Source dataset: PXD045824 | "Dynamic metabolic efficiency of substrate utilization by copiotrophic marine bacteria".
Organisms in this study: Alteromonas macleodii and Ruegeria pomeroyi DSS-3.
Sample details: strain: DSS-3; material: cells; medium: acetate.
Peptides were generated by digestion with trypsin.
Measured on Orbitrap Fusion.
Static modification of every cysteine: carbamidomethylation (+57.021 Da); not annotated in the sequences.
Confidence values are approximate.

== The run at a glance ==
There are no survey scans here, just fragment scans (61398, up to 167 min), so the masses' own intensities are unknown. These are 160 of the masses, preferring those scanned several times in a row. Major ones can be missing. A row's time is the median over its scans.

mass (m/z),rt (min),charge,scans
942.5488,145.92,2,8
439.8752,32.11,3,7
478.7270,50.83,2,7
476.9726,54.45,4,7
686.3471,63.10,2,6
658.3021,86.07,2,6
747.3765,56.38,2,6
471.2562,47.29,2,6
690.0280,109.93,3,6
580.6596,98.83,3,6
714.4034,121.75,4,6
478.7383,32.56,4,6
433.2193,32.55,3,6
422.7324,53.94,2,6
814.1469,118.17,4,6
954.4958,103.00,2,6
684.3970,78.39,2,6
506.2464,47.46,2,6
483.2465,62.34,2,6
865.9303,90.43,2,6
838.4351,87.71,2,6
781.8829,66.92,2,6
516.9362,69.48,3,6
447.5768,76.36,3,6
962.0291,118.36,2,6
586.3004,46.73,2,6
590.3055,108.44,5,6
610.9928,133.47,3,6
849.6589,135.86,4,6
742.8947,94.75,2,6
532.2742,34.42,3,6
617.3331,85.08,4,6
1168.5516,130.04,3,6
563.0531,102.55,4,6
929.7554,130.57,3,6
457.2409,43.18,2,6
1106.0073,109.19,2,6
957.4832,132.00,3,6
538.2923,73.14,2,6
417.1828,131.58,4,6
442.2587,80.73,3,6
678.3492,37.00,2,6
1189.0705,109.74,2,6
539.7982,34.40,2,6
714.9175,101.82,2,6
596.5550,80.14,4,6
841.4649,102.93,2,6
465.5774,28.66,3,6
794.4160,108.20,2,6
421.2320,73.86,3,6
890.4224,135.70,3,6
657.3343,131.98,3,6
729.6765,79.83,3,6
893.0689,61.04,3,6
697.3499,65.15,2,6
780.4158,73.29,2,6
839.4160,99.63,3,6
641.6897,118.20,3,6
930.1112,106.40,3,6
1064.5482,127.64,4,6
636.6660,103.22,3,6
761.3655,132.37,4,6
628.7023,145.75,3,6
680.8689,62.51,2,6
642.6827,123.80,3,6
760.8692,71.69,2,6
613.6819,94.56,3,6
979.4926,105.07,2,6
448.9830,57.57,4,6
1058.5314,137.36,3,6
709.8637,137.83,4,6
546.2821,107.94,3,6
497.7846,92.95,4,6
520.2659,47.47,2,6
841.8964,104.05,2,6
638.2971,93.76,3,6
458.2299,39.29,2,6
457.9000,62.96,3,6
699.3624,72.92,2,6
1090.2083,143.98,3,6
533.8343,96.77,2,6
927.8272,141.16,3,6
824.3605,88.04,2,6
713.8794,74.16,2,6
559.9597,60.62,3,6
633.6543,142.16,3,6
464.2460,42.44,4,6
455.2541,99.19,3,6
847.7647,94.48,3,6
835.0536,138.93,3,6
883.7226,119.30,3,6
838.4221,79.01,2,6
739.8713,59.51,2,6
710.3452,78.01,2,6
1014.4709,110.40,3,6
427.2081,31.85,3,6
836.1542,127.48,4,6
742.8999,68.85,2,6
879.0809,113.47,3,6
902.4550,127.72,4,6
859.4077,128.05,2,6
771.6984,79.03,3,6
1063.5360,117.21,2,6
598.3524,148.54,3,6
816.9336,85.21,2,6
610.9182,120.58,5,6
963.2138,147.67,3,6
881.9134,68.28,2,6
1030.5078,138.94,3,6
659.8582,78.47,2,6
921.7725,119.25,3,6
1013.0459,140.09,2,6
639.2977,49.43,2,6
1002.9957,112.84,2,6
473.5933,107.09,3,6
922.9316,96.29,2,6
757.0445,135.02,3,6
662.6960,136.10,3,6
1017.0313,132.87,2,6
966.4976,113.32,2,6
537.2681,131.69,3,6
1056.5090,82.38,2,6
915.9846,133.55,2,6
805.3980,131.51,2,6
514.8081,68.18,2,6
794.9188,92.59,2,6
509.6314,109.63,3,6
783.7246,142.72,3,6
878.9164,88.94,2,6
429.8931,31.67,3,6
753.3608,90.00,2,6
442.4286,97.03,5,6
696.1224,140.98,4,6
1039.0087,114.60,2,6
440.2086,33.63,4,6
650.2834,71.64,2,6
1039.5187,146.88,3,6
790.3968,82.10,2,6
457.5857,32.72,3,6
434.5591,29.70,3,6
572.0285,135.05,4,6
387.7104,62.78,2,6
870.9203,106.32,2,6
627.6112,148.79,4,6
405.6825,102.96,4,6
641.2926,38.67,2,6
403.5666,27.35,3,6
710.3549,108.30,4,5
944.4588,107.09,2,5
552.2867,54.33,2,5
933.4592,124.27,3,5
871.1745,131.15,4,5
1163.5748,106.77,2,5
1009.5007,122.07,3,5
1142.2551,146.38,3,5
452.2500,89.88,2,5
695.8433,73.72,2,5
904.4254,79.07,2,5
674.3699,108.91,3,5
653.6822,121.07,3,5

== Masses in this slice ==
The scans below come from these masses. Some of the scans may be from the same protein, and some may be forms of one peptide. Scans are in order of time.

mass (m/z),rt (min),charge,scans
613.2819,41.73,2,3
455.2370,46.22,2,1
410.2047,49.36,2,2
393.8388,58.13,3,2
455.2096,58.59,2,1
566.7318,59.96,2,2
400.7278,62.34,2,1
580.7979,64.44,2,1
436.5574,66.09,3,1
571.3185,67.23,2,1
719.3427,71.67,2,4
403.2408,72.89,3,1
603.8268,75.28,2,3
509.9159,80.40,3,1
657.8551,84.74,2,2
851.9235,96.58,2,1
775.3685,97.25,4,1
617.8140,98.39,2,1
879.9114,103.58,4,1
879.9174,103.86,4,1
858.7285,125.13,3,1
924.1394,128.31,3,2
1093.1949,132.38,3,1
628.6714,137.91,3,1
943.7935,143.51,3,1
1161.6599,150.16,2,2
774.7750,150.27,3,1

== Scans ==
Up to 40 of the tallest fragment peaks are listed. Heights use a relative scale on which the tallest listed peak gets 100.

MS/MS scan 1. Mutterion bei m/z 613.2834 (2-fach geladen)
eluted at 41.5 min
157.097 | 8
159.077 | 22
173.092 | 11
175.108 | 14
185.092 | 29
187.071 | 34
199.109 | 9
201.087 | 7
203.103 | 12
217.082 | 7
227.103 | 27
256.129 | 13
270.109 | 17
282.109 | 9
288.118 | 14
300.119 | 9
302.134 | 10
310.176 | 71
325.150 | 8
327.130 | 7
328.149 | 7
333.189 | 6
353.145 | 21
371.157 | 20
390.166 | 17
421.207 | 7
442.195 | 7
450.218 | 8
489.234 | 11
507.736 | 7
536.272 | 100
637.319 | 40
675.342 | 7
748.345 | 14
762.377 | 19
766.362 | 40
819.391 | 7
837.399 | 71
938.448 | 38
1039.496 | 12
Labelled peaks:
ion	m/z
y2	310.176
y4	536.272
y5	637.319
y6	766.362
y7	837.399
y8	938.448
y9	1039.496
b2	187.071
b3	288.118
y3-H2O	421.207
y6-H2O	748.345
y7-H2O	819.391
b3-H2O	270.109
b4-H2O	371.157
b5-H2O	442.195
a2	159.077
internal-TA	173.092
internal-TT-CO	175.108
internal-TT-H2O	185.092
internal-TP	199.109
internal-AE	201.087
internal-TT	203.103
internal-DT	217.082
internal-PE	227.103
internal-TAE	302.134
internal-ETP	328.149
internal-PEY	390.166
Peptide matches: {"ADTTAETPEYK": "99%"}
Source protein: Isoleucine--tRNA ligase (ileS, Q5LNR7)

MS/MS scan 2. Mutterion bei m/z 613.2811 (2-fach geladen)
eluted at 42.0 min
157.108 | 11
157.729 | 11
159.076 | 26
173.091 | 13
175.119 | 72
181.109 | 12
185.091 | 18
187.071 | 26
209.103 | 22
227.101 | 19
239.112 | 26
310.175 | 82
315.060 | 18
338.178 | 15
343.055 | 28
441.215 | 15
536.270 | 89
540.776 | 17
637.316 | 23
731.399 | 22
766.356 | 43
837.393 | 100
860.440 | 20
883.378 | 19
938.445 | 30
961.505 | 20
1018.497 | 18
The same precursor as scan 1. Shared peaks include scan 1's b2, y2, y4, y5, y6, y7 and y8.
Labelled peaks:
ion	m/z
y2	310.175
y4	536.270
y5	637.316
y6	766.356
y7	837.393
y8	938.445
b2	187.071
a2	159.076
internal-TA	173.091
internal-PE	227.101
Peptide matches: {"ADTTAETPEYK": "99%"}
Source protein: Isoleucine--tRNA ligase (ileS, Q5LNR7)

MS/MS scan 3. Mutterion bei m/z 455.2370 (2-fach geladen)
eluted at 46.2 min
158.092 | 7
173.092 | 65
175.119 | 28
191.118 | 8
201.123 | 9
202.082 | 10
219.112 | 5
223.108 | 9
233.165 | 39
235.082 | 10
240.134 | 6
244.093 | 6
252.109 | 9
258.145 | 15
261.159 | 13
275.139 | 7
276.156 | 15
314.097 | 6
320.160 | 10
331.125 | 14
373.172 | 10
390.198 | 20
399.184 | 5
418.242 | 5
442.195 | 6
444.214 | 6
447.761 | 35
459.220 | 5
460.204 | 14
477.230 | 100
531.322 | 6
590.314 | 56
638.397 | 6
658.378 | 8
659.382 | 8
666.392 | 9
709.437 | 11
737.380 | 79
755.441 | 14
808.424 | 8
Labelled peaks:
ion	m/z
y2	276.156
y3	390.198
y4	477.230
y5	590.314
y6	737.380
y7	808.424
b2	173.092
b3	320.160
y2-H2O	258.145
y3-NH3	373.172
y4-H2O	459.220
y4-NH3	460.204
internal-AF-CO	191.118
internal-IS	201.123
internal-SN	202.082
internal-AF	219.112
internal-FI-CO	233.165
internal-NE	244.093
internal-FI	261.159
internal-SNE	331.125
Peptide matches: {"TAFISNEK": "99%"}
Source protein: Histone deacetylase family protein (SPO3195, Q5LNK8)

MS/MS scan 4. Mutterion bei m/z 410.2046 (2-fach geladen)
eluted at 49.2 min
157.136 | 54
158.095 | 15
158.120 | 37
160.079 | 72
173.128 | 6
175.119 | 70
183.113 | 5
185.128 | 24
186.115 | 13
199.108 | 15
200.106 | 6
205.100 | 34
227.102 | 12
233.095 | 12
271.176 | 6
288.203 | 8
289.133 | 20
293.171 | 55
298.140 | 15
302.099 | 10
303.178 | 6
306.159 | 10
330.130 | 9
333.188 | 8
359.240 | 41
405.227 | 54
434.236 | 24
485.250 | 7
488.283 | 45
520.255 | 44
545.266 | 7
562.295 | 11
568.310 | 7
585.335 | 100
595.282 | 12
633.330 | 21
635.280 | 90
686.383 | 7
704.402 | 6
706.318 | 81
Labelled peaks:
ion	m/z
y1	175.119
y2	306.159
y3	405.227
y4	520.255
y5	635.280
y6	706.318
b2	185.128
y1-NH3	158.095
y2-NH3	289.133
a2	157.136
internal-ADD	302.099
internal-DDV	330.130
Peptide matches: {"LADDVMR": "99%"}
Source protein: Isoleucine--tRNA ligase (ileS, Q5LNR7)
Probably co-isolated: MTPEALR/2 at m/z 409.22, with b2 233.095, y2 288.203, y3 359.240, y4 488.283, y5 585.335, y6 686.383

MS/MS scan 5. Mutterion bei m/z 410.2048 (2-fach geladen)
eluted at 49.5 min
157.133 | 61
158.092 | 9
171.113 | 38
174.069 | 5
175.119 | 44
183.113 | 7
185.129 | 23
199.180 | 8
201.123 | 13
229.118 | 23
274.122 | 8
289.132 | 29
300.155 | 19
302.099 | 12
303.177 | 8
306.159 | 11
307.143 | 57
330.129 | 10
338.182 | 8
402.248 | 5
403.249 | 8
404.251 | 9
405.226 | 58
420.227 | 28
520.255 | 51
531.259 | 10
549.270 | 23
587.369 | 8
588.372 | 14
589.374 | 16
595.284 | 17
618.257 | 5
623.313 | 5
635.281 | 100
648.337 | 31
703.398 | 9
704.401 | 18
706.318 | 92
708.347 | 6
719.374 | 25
Same precursor as scan 4 and at about the same time. The peaks in common include scan 4's b2, y1, y2, y3, y4, y5 and y6.
Labelled peaks:
ion	m/z
y1	175.119
y2	306.159
y3	405.226
y4	520.255
y5	635.281
y6	706.318
b2	185.129
b3	300.155
y1-NH3	158.092
y2-NH3	289.132
y5-NH3	618.257
a2	157.133
internal-ADD	302.099
internal-DDV	330.129
Peptide matches: {"LADDVMR": "99%"}
Source protein: Isoleucine--tRNA ligase (ileS, Q5LNR7)

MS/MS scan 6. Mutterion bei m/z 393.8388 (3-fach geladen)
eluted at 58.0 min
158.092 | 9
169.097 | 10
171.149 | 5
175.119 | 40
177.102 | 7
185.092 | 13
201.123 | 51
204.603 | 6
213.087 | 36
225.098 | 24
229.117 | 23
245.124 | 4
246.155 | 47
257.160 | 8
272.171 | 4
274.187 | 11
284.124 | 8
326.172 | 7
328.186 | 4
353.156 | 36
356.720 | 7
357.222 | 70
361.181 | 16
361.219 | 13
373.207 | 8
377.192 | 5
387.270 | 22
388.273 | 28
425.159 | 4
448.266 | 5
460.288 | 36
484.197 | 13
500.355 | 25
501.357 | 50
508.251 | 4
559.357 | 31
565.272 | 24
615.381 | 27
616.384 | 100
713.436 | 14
Labelled peaks:
ion	m/z
y1	175.119
y2	246.155
y3	361.181
y4	508.251
y5	565.272
b2	225.098
b3	353.156
b4	484.197
y1-NH3	158.092
Peptide matches: {"SHQMMGFDAR": "99%"}
Source protein: Isoleucine--tRNA ligase (ileS, Q5LNR7)
Probably co-isolated: APDIIVR/2 at m/z 392.24, with b2 169.097, y2 274.187, b3 284.124, y3 387.270, y4 500.355, y5 615.381

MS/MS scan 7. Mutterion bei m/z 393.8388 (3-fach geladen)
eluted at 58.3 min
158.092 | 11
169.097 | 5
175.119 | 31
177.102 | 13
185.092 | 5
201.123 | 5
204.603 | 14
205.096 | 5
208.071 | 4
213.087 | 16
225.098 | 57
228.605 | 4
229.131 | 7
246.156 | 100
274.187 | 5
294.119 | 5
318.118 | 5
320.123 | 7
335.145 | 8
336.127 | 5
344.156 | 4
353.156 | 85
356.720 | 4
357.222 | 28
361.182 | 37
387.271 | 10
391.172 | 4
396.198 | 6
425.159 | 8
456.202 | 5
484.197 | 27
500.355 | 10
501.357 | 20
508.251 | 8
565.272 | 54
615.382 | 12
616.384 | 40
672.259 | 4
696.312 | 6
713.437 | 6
The same precursor as scan 6 and at about the same time. The peaks in common include scan 6's b2, b3, b4, y1, y2, y3, y4 and y5.
Labelled peaks:
ion	m/z
y1	175.119
y2	246.156
y3	361.182
y4	508.251
y5	565.272
y6	696.312
b2	225.098
b3	353.156
b4	484.197
b6	672.259
y1-NH3	158.092
y2-NH3	229.131
y3-NH3	344.156
b3-H2O	335.145
b3-NH3	336.127
a4	456.202
internal-GF-CO	177.102
internal-GF	205.096
internal-GFD	320.123
Peptide matches: {"SHQMMGFDAR": "99%"}
Source protein: Isoleucine--tRNA ligase (ileS, Q5LNR7)

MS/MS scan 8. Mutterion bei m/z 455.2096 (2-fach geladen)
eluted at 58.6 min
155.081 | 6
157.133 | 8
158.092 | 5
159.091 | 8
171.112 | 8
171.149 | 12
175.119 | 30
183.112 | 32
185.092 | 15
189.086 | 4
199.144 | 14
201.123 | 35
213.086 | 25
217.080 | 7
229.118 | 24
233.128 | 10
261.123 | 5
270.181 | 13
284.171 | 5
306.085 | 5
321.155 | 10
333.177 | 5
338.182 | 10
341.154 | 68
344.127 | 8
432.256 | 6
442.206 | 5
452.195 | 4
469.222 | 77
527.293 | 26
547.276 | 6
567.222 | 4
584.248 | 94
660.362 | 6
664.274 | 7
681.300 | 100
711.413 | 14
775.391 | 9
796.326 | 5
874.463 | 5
Labelled peaks:
ion	m/z
y1	175.119
y2	338.182
y3	469.222
y4	584.248
y5	681.300
y5 2+	341.154
y6	796.326
b2	229.118
y1-NH3	158.092
y2-NH3	321.155
y3-NH3	452.195
y4-NH3	567.222
y5-NH3	664.274
a2	201.123
internal-DP-CO	185.092
internal-DP	213.086
internal-PDM	344.127
Peptide matches: {"LDPDMYR": "99%"}
Source protein: Isoleucine--tRNA ligase (ileS, Q5LNR7)

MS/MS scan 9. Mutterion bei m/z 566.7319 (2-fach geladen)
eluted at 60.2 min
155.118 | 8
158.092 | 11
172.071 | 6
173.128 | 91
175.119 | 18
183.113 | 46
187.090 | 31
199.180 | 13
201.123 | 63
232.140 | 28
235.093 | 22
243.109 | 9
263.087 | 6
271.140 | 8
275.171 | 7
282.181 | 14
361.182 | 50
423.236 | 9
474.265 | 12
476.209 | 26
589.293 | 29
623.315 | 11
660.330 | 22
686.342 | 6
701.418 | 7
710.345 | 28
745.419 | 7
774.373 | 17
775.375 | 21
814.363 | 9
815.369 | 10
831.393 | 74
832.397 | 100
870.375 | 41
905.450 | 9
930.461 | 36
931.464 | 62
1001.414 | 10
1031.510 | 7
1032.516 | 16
Labelled peaks:
ion	m/z
y1	175.119
y3	423.236
y5	623.315
y6	710.345
y7	870.375
y8	1001.414
b2	263.087
y1-NH3	158.092
a2	235.093
Peptide matches: {"MMCSAETFR": "99%"}
Source protein: Histone deacetylase family protein (SPO3195, Q5LNK8)
Probably co-isolated: VTVGNALDEGR/2 at m/z 565.79, with b2 201.123, y2 232.140, y3 361.182, y4 476.209, y5 589.293, y6 660.330, y7 774.373, y8 831.393, y9 930.461, y10 1031.510

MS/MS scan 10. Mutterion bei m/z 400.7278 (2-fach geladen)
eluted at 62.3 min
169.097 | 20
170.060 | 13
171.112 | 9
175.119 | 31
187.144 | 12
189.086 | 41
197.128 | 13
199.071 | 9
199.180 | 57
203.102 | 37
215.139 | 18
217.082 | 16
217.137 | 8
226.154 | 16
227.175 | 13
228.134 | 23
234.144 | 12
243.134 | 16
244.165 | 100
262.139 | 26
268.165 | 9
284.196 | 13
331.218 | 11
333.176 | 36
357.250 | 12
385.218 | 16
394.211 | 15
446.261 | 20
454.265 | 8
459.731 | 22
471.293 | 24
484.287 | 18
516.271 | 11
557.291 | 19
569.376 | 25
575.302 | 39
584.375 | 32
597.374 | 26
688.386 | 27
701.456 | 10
Labelled peaks:
ion	m/z
y2	244.165
y3	357.250
y4	471.293
y5	584.375
b2	217.082
b5	557.291
y2-H2O	226.154
y4-NH3	454.265
b2-H2O	199.071
a2	189.086
Peptide matches: {"DTLNLPK": "99%"}
Source protein: Isoleucine--tRNA ligase (ileS, Q5LNR7)

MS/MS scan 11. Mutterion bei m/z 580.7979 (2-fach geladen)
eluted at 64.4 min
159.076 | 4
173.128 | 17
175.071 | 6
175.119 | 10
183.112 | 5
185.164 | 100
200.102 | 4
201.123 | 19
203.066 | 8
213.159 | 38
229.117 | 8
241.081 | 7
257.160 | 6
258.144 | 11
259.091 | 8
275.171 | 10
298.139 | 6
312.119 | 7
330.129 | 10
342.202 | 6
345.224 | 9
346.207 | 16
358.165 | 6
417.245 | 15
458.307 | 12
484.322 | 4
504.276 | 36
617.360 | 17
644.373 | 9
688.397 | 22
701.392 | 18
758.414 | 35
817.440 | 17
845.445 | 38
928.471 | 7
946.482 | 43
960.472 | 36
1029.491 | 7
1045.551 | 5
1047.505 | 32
Labelled peaks:
ion	m/z
y1	175.119
y3	345.224
y4	458.307
y6	644.373
y7	701.392
y8	758.414
y9	845.445
y10	960.472
y11	1047.505
b2	201.123
y11-H2O	1029.491
b2-H2O	183.112
b3-H2O	298.139
a2	173.128
Peptide matches: {"LSDSGGGELGLR": "99%"}
Source protein: Histone deacetylase family protein (SPO3195, Q5LNK8)
Probably co-isolated: LVEEALSAAQK/2 at m/z 579.82, with b2 213.159, y2 275.171, b3 342.202, y3 346.207, y4 417.245, y5 504.276, y6 617.360, y7 688.397, y8 817.440, y9 946.482, y10 1045.551

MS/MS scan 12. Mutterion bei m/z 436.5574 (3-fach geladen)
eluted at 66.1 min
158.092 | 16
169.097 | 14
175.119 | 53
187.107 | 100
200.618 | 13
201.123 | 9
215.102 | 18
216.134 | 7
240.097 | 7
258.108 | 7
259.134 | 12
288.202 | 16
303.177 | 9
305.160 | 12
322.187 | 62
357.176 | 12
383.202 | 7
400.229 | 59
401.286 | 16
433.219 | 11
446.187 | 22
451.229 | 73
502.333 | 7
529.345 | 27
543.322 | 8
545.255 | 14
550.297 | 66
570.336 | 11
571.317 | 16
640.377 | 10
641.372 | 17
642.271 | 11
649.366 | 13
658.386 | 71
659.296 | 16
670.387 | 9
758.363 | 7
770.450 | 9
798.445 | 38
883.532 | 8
Labelled peaks:
ion	m/z
y1	175.119
y2	322.187
y3	451.229
y4	550.297
y5	649.366
b2	216.134
b4	446.187
b5	545.255
b6	659.296
b7	758.363
y1-NH3	158.092
y2-NH3	305.160
y3-H2O	433.219
b6-NH3	642.271
internal-DV-CO	187.107
internal-DV	215.102
Peptide matches: {"SKDDVNVVEFR": "99%"}
Source protein: Isoleucine--tRNA ligase (ileS, Q5LNR7)

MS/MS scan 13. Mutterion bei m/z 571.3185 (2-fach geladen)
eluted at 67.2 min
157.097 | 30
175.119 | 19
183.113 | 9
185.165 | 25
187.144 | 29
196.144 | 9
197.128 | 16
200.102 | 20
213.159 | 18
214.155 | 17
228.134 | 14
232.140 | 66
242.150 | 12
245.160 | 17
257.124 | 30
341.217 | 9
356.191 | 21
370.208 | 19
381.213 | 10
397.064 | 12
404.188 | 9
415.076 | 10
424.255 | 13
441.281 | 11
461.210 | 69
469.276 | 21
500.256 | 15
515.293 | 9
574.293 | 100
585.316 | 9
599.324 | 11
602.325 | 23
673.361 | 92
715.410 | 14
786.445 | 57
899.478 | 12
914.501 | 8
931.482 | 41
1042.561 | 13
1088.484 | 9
Labelled peaks:
ion	m/z
y1	175.119
y2	232.140
y4	404.188
y5	461.210
y6	574.293
y7	673.361
y8	786.445
y9	914.501
y11	1042.561
b2	157.097
b3	228.134
b4	356.191
b5	469.276
a5	441.281
internal-LV-CO	185.165
internal-AQ	200.102
internal-LV	213.159
internal-QL-CO	214.155
internal-QL	242.150
internal-GAQ	257.124
internal-QLV	341.217
internal-GAQL	370.208
Peptide matches: {"VGAQLVIGGDGR": "99%"}
Source protein: XdhC/CoxI family protein (SPO2640, Q5LQ56)

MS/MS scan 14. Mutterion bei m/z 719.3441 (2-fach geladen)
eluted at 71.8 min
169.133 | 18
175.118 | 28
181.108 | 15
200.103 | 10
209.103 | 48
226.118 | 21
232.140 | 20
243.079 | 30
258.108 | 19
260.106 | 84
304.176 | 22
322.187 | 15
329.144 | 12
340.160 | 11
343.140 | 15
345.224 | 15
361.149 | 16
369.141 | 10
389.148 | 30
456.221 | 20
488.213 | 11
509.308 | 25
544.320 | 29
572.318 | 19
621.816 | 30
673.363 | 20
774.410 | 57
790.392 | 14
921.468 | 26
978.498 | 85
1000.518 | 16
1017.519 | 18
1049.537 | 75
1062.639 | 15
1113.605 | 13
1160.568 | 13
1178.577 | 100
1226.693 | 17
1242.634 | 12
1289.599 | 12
Labelled peaks:
ion	m/z
y1	175.118
y2	232.140
y3	345.224
y5	544.320
y6	673.363
y7	774.410
y9	978.498
y10	1049.537
y11	1178.577
b2	260.106
b3	389.148
y11-H2O	1160.568
y12-NH3	1289.599
b2-NH3	243.079
a3	361.149
internal-AQ	200.103
internal-QE	258.108
internal-QEA	329.144
Peptide matches: {"MQEAGFTEAQIGR": "99%"}
Source protein: XdhC/CoxI family protein (SPO2640, Q5LQ56)

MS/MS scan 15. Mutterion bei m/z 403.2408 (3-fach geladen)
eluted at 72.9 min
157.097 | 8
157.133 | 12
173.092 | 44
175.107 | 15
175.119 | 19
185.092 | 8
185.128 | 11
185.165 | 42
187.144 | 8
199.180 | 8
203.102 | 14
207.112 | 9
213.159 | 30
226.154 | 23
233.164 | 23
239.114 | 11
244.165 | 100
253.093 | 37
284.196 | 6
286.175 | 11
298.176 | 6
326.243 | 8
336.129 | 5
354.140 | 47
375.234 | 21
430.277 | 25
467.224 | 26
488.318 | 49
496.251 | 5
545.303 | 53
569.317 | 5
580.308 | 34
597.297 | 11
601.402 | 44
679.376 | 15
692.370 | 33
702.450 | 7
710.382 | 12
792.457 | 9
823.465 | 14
Labelled peaks:
ion	m/z
y2	244.165
y4	496.251
y5	597.297
y6	710.382
y7	823.465
b2	173.092
b3	286.175
y2-H2O	226.154
y6-H2O	692.370
internal-ALV	284.196
internal-LVL	326.243
internal-THD-H2O	336.129
internal-THD	354.140
internal-LTHD	467.224
Peptide matches: {"TALVLLTHDPK": "99%"}
Source protein: XdhC/CoxI family protein (SPO2640, Q5LQ56)

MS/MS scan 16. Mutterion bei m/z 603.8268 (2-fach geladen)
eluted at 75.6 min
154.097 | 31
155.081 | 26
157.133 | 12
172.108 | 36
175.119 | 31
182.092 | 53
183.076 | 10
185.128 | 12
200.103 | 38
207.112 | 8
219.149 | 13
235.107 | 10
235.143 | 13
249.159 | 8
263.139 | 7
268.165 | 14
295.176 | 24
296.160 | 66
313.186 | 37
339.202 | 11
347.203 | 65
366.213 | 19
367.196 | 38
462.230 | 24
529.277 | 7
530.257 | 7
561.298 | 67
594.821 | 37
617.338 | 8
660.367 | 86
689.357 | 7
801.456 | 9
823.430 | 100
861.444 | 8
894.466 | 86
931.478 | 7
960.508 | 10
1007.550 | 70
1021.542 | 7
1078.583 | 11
Labelled peaks:
ion	m/z
y1	175.119
y3	347.203
y4	462.230
y5	561.298
y6	660.367
y7	823.430
y8	894.466
y9	1007.550
y10	1078.583
b2	200.103
b3	313.186
b2-H2O	182.092
b2-NH3	183.076
b3-H2O	295.176
b3-NH3	296.160
b4-H2O	366.213
b4-NH3	367.196
b5-H2O	529.277
b5-NH3	530.257
a2	172.108
precursor-H2O 2+	594.821
internal-AL-CO	157.133
internal-AL	185.128
internal-AY-CO	207.112
internal-AY	235.107
internal-YV-CO	235.143
internal-YV	263.139
Peptide matches: {"QALAYVVDTAR": "99%"}
Source protein: XdhC/CoxI family protein (SPO2640, Q5LQ56)

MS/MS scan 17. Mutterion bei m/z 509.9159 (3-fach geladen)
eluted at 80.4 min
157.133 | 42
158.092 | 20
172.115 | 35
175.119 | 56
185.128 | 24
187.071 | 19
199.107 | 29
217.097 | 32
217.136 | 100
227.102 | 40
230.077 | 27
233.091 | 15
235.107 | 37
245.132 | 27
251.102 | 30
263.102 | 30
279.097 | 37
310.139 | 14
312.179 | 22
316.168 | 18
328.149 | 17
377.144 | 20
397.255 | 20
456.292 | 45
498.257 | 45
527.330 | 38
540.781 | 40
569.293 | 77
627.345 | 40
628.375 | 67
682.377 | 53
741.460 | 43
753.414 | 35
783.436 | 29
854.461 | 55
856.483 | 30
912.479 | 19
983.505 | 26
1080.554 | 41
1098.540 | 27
Labelled peaks:
ion	m/z
y1	175.119
y2	312.179
y3	498.257
y4	569.293
y5	682.377
y6	753.414
y7	854.461
y8	983.505
y9	1080.554
y9 2+	540.781
b2	263.102
b3	377.144
y1-NH3	158.092
a2	235.107
internal-PET-H2O	310.139
internal-PET	328.149
Peptide matches: {"FDNAPETALAWHR": "99%"}
Source protein: XdhC/CoxI family protein (SPO2640, Q5LQ56)
Probably co-isolated: MLALGEEGVTEHIK/3 at m/z 509.60, with b2 245.132, b3 316.168, y3 397.255, y5 627.345, y7 783.436, y8 912.479, y10 1098.540

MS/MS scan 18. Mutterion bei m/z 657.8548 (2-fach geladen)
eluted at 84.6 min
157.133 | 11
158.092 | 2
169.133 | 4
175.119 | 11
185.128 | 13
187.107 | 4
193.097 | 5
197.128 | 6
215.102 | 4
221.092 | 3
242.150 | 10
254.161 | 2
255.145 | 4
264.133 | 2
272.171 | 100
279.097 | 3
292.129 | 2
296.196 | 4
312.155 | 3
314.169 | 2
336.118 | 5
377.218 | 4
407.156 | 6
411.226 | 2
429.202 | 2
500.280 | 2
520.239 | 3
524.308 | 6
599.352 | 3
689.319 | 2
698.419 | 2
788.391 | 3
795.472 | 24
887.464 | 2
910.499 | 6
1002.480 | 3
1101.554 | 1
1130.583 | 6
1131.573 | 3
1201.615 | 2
Labelled peaks:
ion	m/z
y1	175.119
y2	272.171
y4	500.280
y5	599.352
y6	698.419
y7	795.472
y8	910.499
y10	1130.583
y11	1201.615
b2	185.128
b3	242.150
b5	520.239
y1-NH3	158.092
y2-H2O	254.161
y2-NH3	255.145
a2	157.133
internal-PV-CO	169.133
internal-GY-CO	193.097
internal-PV	197.128
internal-GY	221.092
internal-YD	279.097
internal-AGY	292.129
internal-PVV	296.196
internal-DPV	312.155
internal-GYD	336.118
internal-AGYD	407.156
internal-DPVV	411.226
internal-PVVID	524.308
Peptide matches: {"IAGYDPVVIDPR": "99%"}
Source protein: XdhC/CoxI family protein (SPO2640, Q5LQ56)

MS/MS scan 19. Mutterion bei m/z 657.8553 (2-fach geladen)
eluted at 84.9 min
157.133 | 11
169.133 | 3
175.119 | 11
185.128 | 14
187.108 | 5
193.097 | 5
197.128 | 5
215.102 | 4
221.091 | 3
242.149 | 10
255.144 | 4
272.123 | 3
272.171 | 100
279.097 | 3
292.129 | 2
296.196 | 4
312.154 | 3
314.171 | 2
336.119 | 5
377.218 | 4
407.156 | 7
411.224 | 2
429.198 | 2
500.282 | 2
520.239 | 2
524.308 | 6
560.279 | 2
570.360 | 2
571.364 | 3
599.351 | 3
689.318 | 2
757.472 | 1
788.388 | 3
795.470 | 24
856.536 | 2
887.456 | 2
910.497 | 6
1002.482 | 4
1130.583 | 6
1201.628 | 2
The same precursor as scan 18 and at about the same time. The peaks in common include scan 18's y1, y2, y4, y5, y7, y8, y10 and y11.
Labelled peaks:
ion	m/z
y1	175.119
y2	272.171
y4	500.282
y5	599.351
y7	795.470
y8	910.497
y10	1130.583
y11	1201.628
b2	185.128
b3	242.149
b5	520.239
y2-NH3	255.144
a2	157.133
internal-PV-CO	169.133
internal-GY-CO	193.097
internal-PV	197.128
internal-GY	221.091
internal-YD	279.097
internal-AGY	292.129
internal-PVV	296.196
internal-DPV	312.154
internal-GYD	336.119
internal-AGYD	407.156
internal-DPVV	411.224
internal-PVVID	524.308
Peptide matches: {"IAGYDPVVIDPR": "99%"}
Source protein: XdhC/CoxI family protein (SPO2640, Q5LQ56)

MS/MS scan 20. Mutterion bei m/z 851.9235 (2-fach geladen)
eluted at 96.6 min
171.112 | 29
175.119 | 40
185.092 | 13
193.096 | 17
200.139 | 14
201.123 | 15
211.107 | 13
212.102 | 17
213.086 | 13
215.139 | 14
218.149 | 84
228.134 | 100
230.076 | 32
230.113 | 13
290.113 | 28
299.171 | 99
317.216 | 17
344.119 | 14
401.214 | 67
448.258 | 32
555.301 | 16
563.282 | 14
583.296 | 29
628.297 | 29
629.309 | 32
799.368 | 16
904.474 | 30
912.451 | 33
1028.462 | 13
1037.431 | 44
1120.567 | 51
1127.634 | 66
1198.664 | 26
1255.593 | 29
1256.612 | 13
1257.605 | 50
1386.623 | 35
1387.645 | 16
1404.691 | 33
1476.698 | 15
Labelled peaks:
ion	m/z
y2	218.149
y3	317.216
y4	448.258
y5	563.282
y8	904.474
y10	1120.567
y11	1257.605
y11 2+	629.309
y12	1404.691
b2	228.134
b3	299.171
b5	583.296
b7	799.368
b8	912.451
b11	1255.593
b11 2+	628.297
b12	1386.623
y2-NH3	201.123
y12-NH3	1387.645
b2-NH3	211.107
a2	200.139
a5	555.301
internal-VA	171.112
Peptide matches: {"VQAFHSELIDDMVAK": "99%"}
Source protein: Histone deacetylase family protein (SPO3195, Q5LNK8)

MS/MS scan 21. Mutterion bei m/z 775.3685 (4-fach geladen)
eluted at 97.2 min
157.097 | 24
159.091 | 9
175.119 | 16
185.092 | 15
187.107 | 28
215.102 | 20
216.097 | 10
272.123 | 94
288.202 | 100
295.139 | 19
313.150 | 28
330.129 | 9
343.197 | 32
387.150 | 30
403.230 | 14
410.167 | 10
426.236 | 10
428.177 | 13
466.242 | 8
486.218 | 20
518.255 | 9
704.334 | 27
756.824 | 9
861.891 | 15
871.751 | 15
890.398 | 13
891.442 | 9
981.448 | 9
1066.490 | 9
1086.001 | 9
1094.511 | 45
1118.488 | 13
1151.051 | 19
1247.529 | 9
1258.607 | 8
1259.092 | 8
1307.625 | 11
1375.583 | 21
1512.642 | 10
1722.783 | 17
Labelled peaks:
ion	m/z
y1	175.119
y2	288.202
y3	403.230
y4	518.255
y5	704.334
y7	890.398
y10	1118.488
y11	1247.529
y13	1375.583
y14	1512.642
y14 2+	756.824
y16	1722.783
y16 2+	861.891
y21 2+	1094.511
y22 2+	1151.051
y24 2+	1258.607
y25 3+	871.751
b2	157.097
b3	272.123
b5	486.218
y21-NH3 2+	1086.001
internal-PS	185.092
internal-DV-CO	187.107
internal-DV	215.102
internal-SQ	216.097
internal-PSQ-H2O	295.139
internal-PSQ	313.150
internal-DVD	330.129
internal-GDVD	387.150
internal-PSQI	426.236
internal-DPSQ	428.177
imm(W)	159.091
Peptide matches: {"VGDVDPSQIGGLTHPLHGAEGGNGEWDDIR": "99%"}
Source protein: Isoleucine--tRNA ligase (ileS, Q5LNR7)

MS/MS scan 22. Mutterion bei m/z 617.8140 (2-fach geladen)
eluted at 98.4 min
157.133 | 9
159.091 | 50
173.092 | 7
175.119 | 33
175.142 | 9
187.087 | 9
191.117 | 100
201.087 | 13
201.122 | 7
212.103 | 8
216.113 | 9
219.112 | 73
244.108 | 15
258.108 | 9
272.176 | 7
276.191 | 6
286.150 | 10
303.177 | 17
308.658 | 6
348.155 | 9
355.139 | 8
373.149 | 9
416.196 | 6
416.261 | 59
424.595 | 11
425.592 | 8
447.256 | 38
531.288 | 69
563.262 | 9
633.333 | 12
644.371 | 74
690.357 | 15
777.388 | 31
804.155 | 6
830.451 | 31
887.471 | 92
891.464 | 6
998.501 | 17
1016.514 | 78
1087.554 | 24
Labelled peaks:
ion	m/z
y1	175.119
y2	303.177
y3	416.261
y4	531.288
y5	644.371
y6	830.451
y7	887.471
y8	1016.514
y9	1087.554
b2	219.112
b3	348.155
y2-NH3	286.150
y8-H2O	998.501
a2	191.117
internal-AE-CO	173.092
internal-AE	201.087
internal-GW-CO	216.113
internal-GW	244.108
internal-AEG	258.108
internal-EGW-H2O	355.139
internal-EGW	373.149
imm(W)	159.091
Peptide matches: {"FAEGWIDIQR": "99%"}
Source protein: Isoleucine--tRNA ligase (ileS, Q5LNR7)

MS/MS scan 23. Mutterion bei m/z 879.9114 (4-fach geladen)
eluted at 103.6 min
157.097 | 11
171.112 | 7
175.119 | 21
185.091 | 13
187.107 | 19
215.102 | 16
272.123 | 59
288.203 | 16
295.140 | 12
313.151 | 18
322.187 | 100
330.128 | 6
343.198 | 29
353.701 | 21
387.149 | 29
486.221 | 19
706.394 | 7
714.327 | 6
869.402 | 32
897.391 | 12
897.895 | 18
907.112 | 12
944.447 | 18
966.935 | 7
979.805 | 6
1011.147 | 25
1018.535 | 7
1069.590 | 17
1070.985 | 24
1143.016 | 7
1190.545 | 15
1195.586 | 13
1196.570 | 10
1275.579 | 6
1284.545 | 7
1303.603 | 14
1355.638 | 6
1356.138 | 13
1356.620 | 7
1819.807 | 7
Relative to scan 21, the neutral mass is about 418.17 Da heavier. Recurring here: that scan's b2, b3, b5 and y1. Moved by the same mass, divided by the ion's charge: scan 21's y16 2+ to 1070.985 (y19 2+ here), y21 2+ to 1303.603 (y24 2+ here), y25 3+ to 1011.147 (y28 3+ here).
Labelled peaks:
ion	m/z
y1	175.119
y2	322.187
y5	706.394
y5 2+	353.701
y16 2+	897.391
y19 2+	1070.985
y19 3+	714.327
y24 2+	1303.603
y24 3+	869.402
y25 3+	907.112
y28 3+	1011.147
b2	157.097
b3	272.123
b5	486.221
internal-IG	171.112
internal-PS	185.091
internal-DV-CO	187.107
internal-DV	215.102
internal-PSQ-H2O	295.140
internal-PSQ	313.151
internal-DVD	330.128
internal-GDVD	387.149
y16 2+ iso1	897.895
Peptide matches: {"VGDVDPSQIGGLTHPLHGAEGGNGEWDDIRDFR": "90%"}
Source protein: Isoleucine--tRNA ligase (ileS, Q5LNR7)

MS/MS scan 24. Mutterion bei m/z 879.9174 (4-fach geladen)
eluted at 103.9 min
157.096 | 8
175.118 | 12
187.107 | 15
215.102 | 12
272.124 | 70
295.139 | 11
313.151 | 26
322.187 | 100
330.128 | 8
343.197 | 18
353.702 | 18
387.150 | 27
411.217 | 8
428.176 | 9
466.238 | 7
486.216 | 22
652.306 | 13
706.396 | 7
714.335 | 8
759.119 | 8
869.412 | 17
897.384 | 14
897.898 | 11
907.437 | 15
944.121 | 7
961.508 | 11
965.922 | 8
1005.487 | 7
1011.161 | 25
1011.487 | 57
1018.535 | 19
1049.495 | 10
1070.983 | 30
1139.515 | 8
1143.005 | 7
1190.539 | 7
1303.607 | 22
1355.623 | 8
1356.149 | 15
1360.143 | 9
The same precursor as scan 23 and at about the same time. Recurring here: scan 23's y5, y5 2+, y16 2+, y19 2+, y19 3+, y24 2+, y24 3+ and y28 3+.
Labelled peaks:
ion	m/z
y1	175.118
y2	322.187
y5	706.396
y5 2+	353.702
y6 2+	411.217
y16 2+	897.384
y17 2+	965.922
y19 2+	1070.983
y19 3+	714.335
y20 2+	1139.515
y24 2+	1303.607
y24 3+	869.412
y25 2+	1360.143
y28 3+	1011.161
y29 3+	1049.495
b2	157.096
b3	272.124
b5	486.216
b7-H2O	652.306
internal-DV-CO	187.107
internal-DV	215.102
internal-PSQ-H2O	295.139
internal-PSQ	313.151
internal-DVD	330.128
internal-GDVD	387.150
internal-DPSQ	428.176
y28 3+ iso1	1011.487
Peptide matches: {"VGDVDPSQIGGLTHPLHGAEGGNGEWDDIRDFR": "90%"}
Source protein: Isoleucine--tRNA ligase (ileS, Q5LNR7)

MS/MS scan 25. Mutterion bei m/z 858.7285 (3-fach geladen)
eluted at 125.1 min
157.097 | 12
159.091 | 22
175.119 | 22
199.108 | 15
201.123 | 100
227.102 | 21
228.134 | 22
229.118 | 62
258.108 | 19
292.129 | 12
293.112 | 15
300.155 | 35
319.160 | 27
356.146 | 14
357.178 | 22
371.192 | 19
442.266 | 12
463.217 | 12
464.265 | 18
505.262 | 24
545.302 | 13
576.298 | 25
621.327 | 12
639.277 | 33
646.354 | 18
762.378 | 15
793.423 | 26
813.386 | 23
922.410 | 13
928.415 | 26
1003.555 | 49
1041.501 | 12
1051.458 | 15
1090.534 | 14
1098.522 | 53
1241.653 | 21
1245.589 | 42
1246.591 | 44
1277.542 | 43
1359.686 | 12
Labelled peaks:
ion	m/z
y3	319.160
y5	505.262
y6	576.298
y7	762.378
y8	922.410
y9	1051.458
y11	1277.542
y11 2+	639.277
b2	229.118
b3	300.155
b4	463.217
a2	201.123
internal-VG	157.097
internal-TP	199.108
internal-PE	227.102
internal-AYG	292.129
internal-YE	293.112
internal-PEE	356.146
internal-TGTP	357.178
imm(W)	159.091
Peptide matches: {"DIAYGLYEITGTPEECWASVGDK": "90%"}
Source protein: Isoleucine--tRNA ligase (ileS, Q5LNR7)
Probably co-isolated: INNLEDQLGDVEETPLFTGAELR/3 at m/z 858.43, with y1 175.119, b2 228.134, y5 545.302, y6 646.354, y7 793.423, y9 1003.555

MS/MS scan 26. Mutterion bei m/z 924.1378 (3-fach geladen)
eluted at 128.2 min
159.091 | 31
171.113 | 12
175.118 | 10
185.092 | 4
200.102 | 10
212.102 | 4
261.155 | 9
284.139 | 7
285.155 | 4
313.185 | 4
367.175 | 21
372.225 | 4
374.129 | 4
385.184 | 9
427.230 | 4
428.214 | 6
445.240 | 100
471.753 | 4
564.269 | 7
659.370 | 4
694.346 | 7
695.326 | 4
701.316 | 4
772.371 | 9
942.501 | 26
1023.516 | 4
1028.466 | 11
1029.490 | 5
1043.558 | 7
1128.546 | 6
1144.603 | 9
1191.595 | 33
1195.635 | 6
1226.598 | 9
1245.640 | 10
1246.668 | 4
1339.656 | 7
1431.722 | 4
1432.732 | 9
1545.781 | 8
Labelled peaks:
ion	m/z
y2	261.155
y4	445.240
y6	659.370
y8	942.501
y8 2+	471.753
y9	1043.558
y10	1144.603
y11	1245.640
y12	1431.722
b2	171.113
b3	285.155
b11	1028.466
b13	1226.598
y4-H2O	427.230
y4-NH3	428.214
y22-NH3 2+	1191.595
internal-PS	185.092
internal-AQ	200.102
internal-PW	284.139
internal-TPW-H2O	367.175
internal-NSGD	374.129
internal-TPW	385.184
imm(W)	159.091
Peptide matches: {"AVNSGDLDGAQVVIWTTTPWTIPSNK": "90%"}
Source protein: Isoleucine--tRNA ligase (ileS, Q5LNR7)

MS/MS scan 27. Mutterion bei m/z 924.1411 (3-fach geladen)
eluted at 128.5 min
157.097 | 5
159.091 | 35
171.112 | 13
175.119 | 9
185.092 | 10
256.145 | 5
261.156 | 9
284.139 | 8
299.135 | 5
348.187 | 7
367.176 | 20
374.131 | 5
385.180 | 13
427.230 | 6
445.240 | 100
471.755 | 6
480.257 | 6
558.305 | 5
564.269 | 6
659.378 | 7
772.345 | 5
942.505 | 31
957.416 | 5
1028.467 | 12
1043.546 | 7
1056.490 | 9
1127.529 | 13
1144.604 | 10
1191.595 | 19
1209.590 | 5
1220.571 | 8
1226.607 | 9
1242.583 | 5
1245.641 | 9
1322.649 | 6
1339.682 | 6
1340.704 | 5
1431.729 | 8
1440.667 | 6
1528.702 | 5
Same precursor as scan 26 and at about the same time. The peaks in common include that scan's y4, y6, y8, y8 2+, y9, y10, y11 and y12.
Labelled peaks:
ion	m/z
y2	261.156
y3	348.187
y4	445.240
y6	659.378
y8	942.505
y8 2+	471.755
y9	1043.546
y10	1144.604
y11	1245.641
y12	1431.729
b2	171.112
b8	772.345
b11	1028.467
b12	1127.529
b13	1226.607
b14	1339.682
y4-H2O	427.230
y22-NH3 2+	1191.595
b14-NH3	1322.649
internal-PS-CO	157.097
internal-PS	185.092
internal-PW-CO	256.145
internal-PW	284.139
internal-PSN	299.135
internal-NSGD	374.131
imm(W)	159.091
Peptide matches: {"AVNSGDLDGAQVVIWTTTPWTIPSNK": "99%"}
Source protein: Isoleucine--tRNA ligase (ileS, Q5LNR7)

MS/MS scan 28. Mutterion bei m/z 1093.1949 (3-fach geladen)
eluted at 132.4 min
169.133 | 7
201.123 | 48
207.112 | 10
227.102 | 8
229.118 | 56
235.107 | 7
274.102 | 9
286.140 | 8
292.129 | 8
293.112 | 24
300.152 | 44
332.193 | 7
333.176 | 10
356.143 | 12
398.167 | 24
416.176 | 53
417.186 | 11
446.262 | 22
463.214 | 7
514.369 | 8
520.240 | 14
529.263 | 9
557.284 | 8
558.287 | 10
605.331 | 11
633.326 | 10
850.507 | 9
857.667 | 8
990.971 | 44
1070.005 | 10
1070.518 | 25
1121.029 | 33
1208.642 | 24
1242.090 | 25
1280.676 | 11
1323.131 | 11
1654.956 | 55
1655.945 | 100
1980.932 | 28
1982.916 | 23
Relative to scan 25, this peptide measures about 703.40 Da heavier. Recurring here: that scan's b2, b3 and b4. Shifted by that mass, divided by the ion's charge: that scan's y5 to 1208.642 (y11 here), y11 to 1980.932 (y17 here), y11 2+ to 990.971 (y17 2+ here).
Labelled peaks:
ion	m/z
y3	333.176
y4	446.262
y7	850.507
y11	1208.642
y17	1980.932
y17 2+	990.971
y19 2+	1070.005
y23 2+	1323.131
b2	229.118
b3	300.152
b4	463.214
b5	520.240
b6	633.326
a2	201.123
a6	605.331
internal-AYG	292.129
internal-PEE	356.143
Peptide matches: {"DIAYGLYEITGTPEECWASVGDKYILADK": "90%"}
Source protein: Isoleucine--tRNA ligase (ileS, Q5LNR7)
Probably co-isolated: SADAAIPVETVNATTLDLILR/2 at m/z 1092.10, with b3 274.102, b5 416.176, y4 514.369, b6 529.263

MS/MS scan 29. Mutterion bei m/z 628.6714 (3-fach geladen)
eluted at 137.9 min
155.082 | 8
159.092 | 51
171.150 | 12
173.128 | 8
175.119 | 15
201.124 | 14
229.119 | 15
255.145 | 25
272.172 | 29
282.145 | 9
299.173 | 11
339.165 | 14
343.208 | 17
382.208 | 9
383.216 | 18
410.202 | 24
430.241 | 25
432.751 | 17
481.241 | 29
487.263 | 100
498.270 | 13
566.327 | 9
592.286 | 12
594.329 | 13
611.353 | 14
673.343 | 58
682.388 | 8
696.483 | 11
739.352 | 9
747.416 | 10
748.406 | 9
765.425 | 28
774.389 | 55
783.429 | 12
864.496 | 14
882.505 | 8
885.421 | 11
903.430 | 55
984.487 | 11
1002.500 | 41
Labelled peaks:
ion	m/z
y1	175.119
y2	272.172
y3	343.208
y4	430.241
y5	487.263
y6	673.343
y7	774.389
y8	903.430
y9	1002.500
b3	299.173
b6	498.270
b7	611.353
b8	682.388
b9	783.429
b10	882.505
y2-NH3	255.145
y8-H2O	885.421
y9-H2O	984.487
b3-NH3	282.145
b4-NH3	339.165
b5-NH3	410.202
b6-NH3	481.241
b7-NH3	594.329
b9-H2O	765.425
b10-H2O	864.496
internal-TV-CO	173.128
internal-TV	201.124
internal-VE	229.119
imm(W)	159.092
Peptide matches: {"QGLGAALATVVETWGSAPR": "99%"}
Source protein: XdhC/CoxI family protein (SPO2640, Q5LQ56)

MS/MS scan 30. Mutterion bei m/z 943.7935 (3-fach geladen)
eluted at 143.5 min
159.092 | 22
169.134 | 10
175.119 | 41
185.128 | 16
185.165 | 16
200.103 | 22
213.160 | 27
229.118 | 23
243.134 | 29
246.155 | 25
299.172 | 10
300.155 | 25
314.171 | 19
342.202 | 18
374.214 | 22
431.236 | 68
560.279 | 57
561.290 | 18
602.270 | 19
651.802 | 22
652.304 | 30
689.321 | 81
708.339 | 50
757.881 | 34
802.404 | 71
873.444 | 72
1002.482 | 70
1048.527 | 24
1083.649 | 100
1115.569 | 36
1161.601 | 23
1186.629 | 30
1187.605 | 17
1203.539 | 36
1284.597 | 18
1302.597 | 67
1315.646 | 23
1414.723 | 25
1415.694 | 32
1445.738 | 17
Labelled peaks:
ion	m/z
y1	175.119
y2	246.155
y3	374.214
y4	431.236
y5	560.279
y6	689.321
y7	802.404
y8	873.444
y9	1002.482
y10	1115.569
y12	1315.646
y13	1414.723
b2	243.134
b3	300.155
b13	1203.539
b14	1302.597
b15	1415.694
b14-H2O	1284.597
internal-AL	185.128
internal-VI-CO	185.165
internal-QA	200.103
internal-VI	213.160
internal-VE	229.118
internal-EAL	314.171
internal-IVE	342.202
Peptide matches: {"IEGSVSGGCVEGAVIVEALEALEEGQAR": "90%"}
Source protein: XdhC/CoxI family protein (SPO2640, Q5LQ56)

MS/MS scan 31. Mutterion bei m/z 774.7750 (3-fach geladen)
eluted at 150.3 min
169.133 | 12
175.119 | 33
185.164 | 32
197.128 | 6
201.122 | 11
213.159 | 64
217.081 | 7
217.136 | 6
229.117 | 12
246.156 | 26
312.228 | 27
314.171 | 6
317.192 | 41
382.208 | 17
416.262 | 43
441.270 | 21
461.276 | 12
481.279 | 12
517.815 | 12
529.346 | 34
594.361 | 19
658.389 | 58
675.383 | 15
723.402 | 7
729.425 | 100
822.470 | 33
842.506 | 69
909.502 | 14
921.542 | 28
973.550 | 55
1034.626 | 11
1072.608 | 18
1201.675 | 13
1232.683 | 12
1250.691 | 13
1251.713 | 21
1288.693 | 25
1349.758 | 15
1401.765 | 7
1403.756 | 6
Labelled peaks:
ion	m/z
y1	175.119
y2	246.156
y3	317.192
y4	416.262
y5	529.346
y6	658.389
y7	729.425
y8	842.506
y9	973.550
y10	1072.608
y12	1288.693
y13	1401.765
b2	213.159
b3	312.228
b4	441.270
b8	822.470
b9	921.542
b10	1034.626
b12	1250.691
b13	1349.758
b12-H2O	1232.683
a2	185.164
internal-PV-CO	169.133
internal-PV	197.128
internal-LS	201.122
internal-SE	217.081
internal-VE	229.117
internal-LAE	314.171
internal-PVGQ	382.208
internal-PVGQV	481.279
internal-PVGQVL	594.361
Peptide matches: {"VLVEPVGQVLSEVMLAELVAAR": "99%"}
Source protein: XdhC/CoxI family protein (SPO2640, Q5LQ56)

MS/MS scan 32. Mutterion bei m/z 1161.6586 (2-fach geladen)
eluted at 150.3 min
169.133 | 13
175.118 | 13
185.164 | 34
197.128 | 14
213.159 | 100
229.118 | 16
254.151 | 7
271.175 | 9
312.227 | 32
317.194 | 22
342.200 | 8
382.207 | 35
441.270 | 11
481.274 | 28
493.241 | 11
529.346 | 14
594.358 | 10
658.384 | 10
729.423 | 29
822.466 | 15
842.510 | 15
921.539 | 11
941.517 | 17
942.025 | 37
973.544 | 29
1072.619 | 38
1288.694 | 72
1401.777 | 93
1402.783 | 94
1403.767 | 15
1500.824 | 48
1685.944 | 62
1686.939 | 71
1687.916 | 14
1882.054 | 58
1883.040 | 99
Same neutral mass as scan 31, in a different charge state and at about the same time. The peaks in common include scan 31's y5, y6, y7, y8, y9, y10, y12 and y13.
Labelled peaks:
ion	m/z
y1	175.118
y3	317.194
y5	529.346
y6	658.384
y7	729.423
y8	842.510
y9	973.544
y10	1072.619
y12	1288.694
y13	1401.777
y14	1500.824
y16	1685.944
y18	1882.054
y18 2+	941.517
b2	213.159
b3	312.227
b4	441.270
b8	822.466
b9	921.539
a2	185.164
internal-PV-CO	169.133
internal-PV	197.128
internal-VE	229.118
internal-PVG	254.151
internal-LVE	342.200
internal-PVGQ	382.207
internal-PVGQV	481.274
internal-PVGQVL	594.358
y18 2+ iso1	942.025
y13 iso1	1402.783
y16 iso1	1686.939
Peptide matches: {"VLVEPVGQVLSEVMLAELVAAR": "99%"}
Source protein: XdhC/CoxI family protein (SPO2640, Q5LQ56)

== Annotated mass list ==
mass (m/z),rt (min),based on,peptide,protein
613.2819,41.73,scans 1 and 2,ADTTAETPEYK,ileS
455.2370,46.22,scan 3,TAFISNEK,Histone deacetylase family protein (Q5LNK8)
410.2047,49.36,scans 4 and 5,LADDVMR,ileS
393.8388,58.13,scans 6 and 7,SHQMMGFDAR,ileS
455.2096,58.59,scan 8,LDPDMYR,ileS
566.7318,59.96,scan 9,MMCSAETFR,Histone deacetylase family protein (Q5LNK8)
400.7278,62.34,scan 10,DTLNLPK,ileS
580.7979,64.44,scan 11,LSDSGGGELGLR,Histone deacetylase family protein (Q5LNK8)
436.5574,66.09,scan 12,SKDDVNVVEFR,ileS
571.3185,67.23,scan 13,VGAQLVIGGDGR,XdhC/CoxI family protein (Q5LQ56)
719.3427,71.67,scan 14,MQEAGFTEAQIGR,XdhC/CoxI family protein (Q5LQ56)
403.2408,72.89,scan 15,TALVLLTHDPK,XdhC/CoxI family protein (Q5LQ56)
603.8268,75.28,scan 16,QALAYVVDTAR,XdhC/CoxI family protein (Q5LQ56)
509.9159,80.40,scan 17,FDNAPETALAWHR,XdhC/CoxI family protein (Q5LQ56)
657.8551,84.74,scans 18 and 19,IAGYDPVVIDPR,XdhC/CoxI family protein (Q5LQ56)
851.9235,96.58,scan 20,VQAFHSELIDDMVAK,Histone deacetylase family protein (Q5LNK8)
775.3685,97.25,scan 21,VGDVDPSQIGGLTHPLHGAEGGNGEWDDIR,ileS
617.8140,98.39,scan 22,FAEGWIDIQR,ileS
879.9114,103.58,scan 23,VGDVDPSQIGGLTHPLHGAEGGNGEWDDIRDFR,ileS
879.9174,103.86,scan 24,VGDVDPSQIGGLTHPLHGAEGGNGEWDDIRDFR,ileS
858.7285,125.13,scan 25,DIAYGLYEITGTPEECWASVGDK,ileS
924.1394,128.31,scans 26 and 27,AVNSGDLDGAQVVIWTTTPWTIPSNK,ileS
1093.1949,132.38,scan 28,DIAYGLYEITGTPEECWASVGDKYILADK,ileS
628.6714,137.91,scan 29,QGLGAALATVVETWGSAPR,XdhC/CoxI family protein (Q5LQ56)
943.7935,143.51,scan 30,IEGSVSGGCVEGAVIVEALEALEEGQAR,XdhC/CoxI family protein (Q5LQ56)
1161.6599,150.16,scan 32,VLVEPVGQVLSEVMLAELVAAR,XdhC/CoxI family protein (Q5LQ56)
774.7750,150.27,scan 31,VLVEPVGQVLSEVMLAELVAAR,XdhC/CoxI family protein (Q5LQ56)

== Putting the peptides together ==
- Scans 1, 2, 4, 5, 6, 7, 8, 10, 12, 21, 22, 23, 24, 25, 26, 27 and 28: 12 peptides of Isoleucine--tRNA ligase (ileS, Q5LNR7). These scans cover residues 3-20, 88-97, 123-133, 139-148, 226-251, 258-293, 297-303 and 305-337 of its 970 residues.
- Scans 3, 9, 11 and 20: 4 peptides of Histone deacetylase family protein (SPO3195, Q5LNK8). These scans cover residues 4-11, 89-100, 278-286 and 348-362 of its 364 residues.
- Scans 13, 14, 15, 16, 17, 18, 19, 29, 30, 31 and 32: 9 peptides of XdhC/CoxI family protein (SPO2640, Q5LQ56). These scans cover residues 8-39, 41-80, 104-125, 129-139, 195-206, 238-248 and 281-293 of its 326 residues.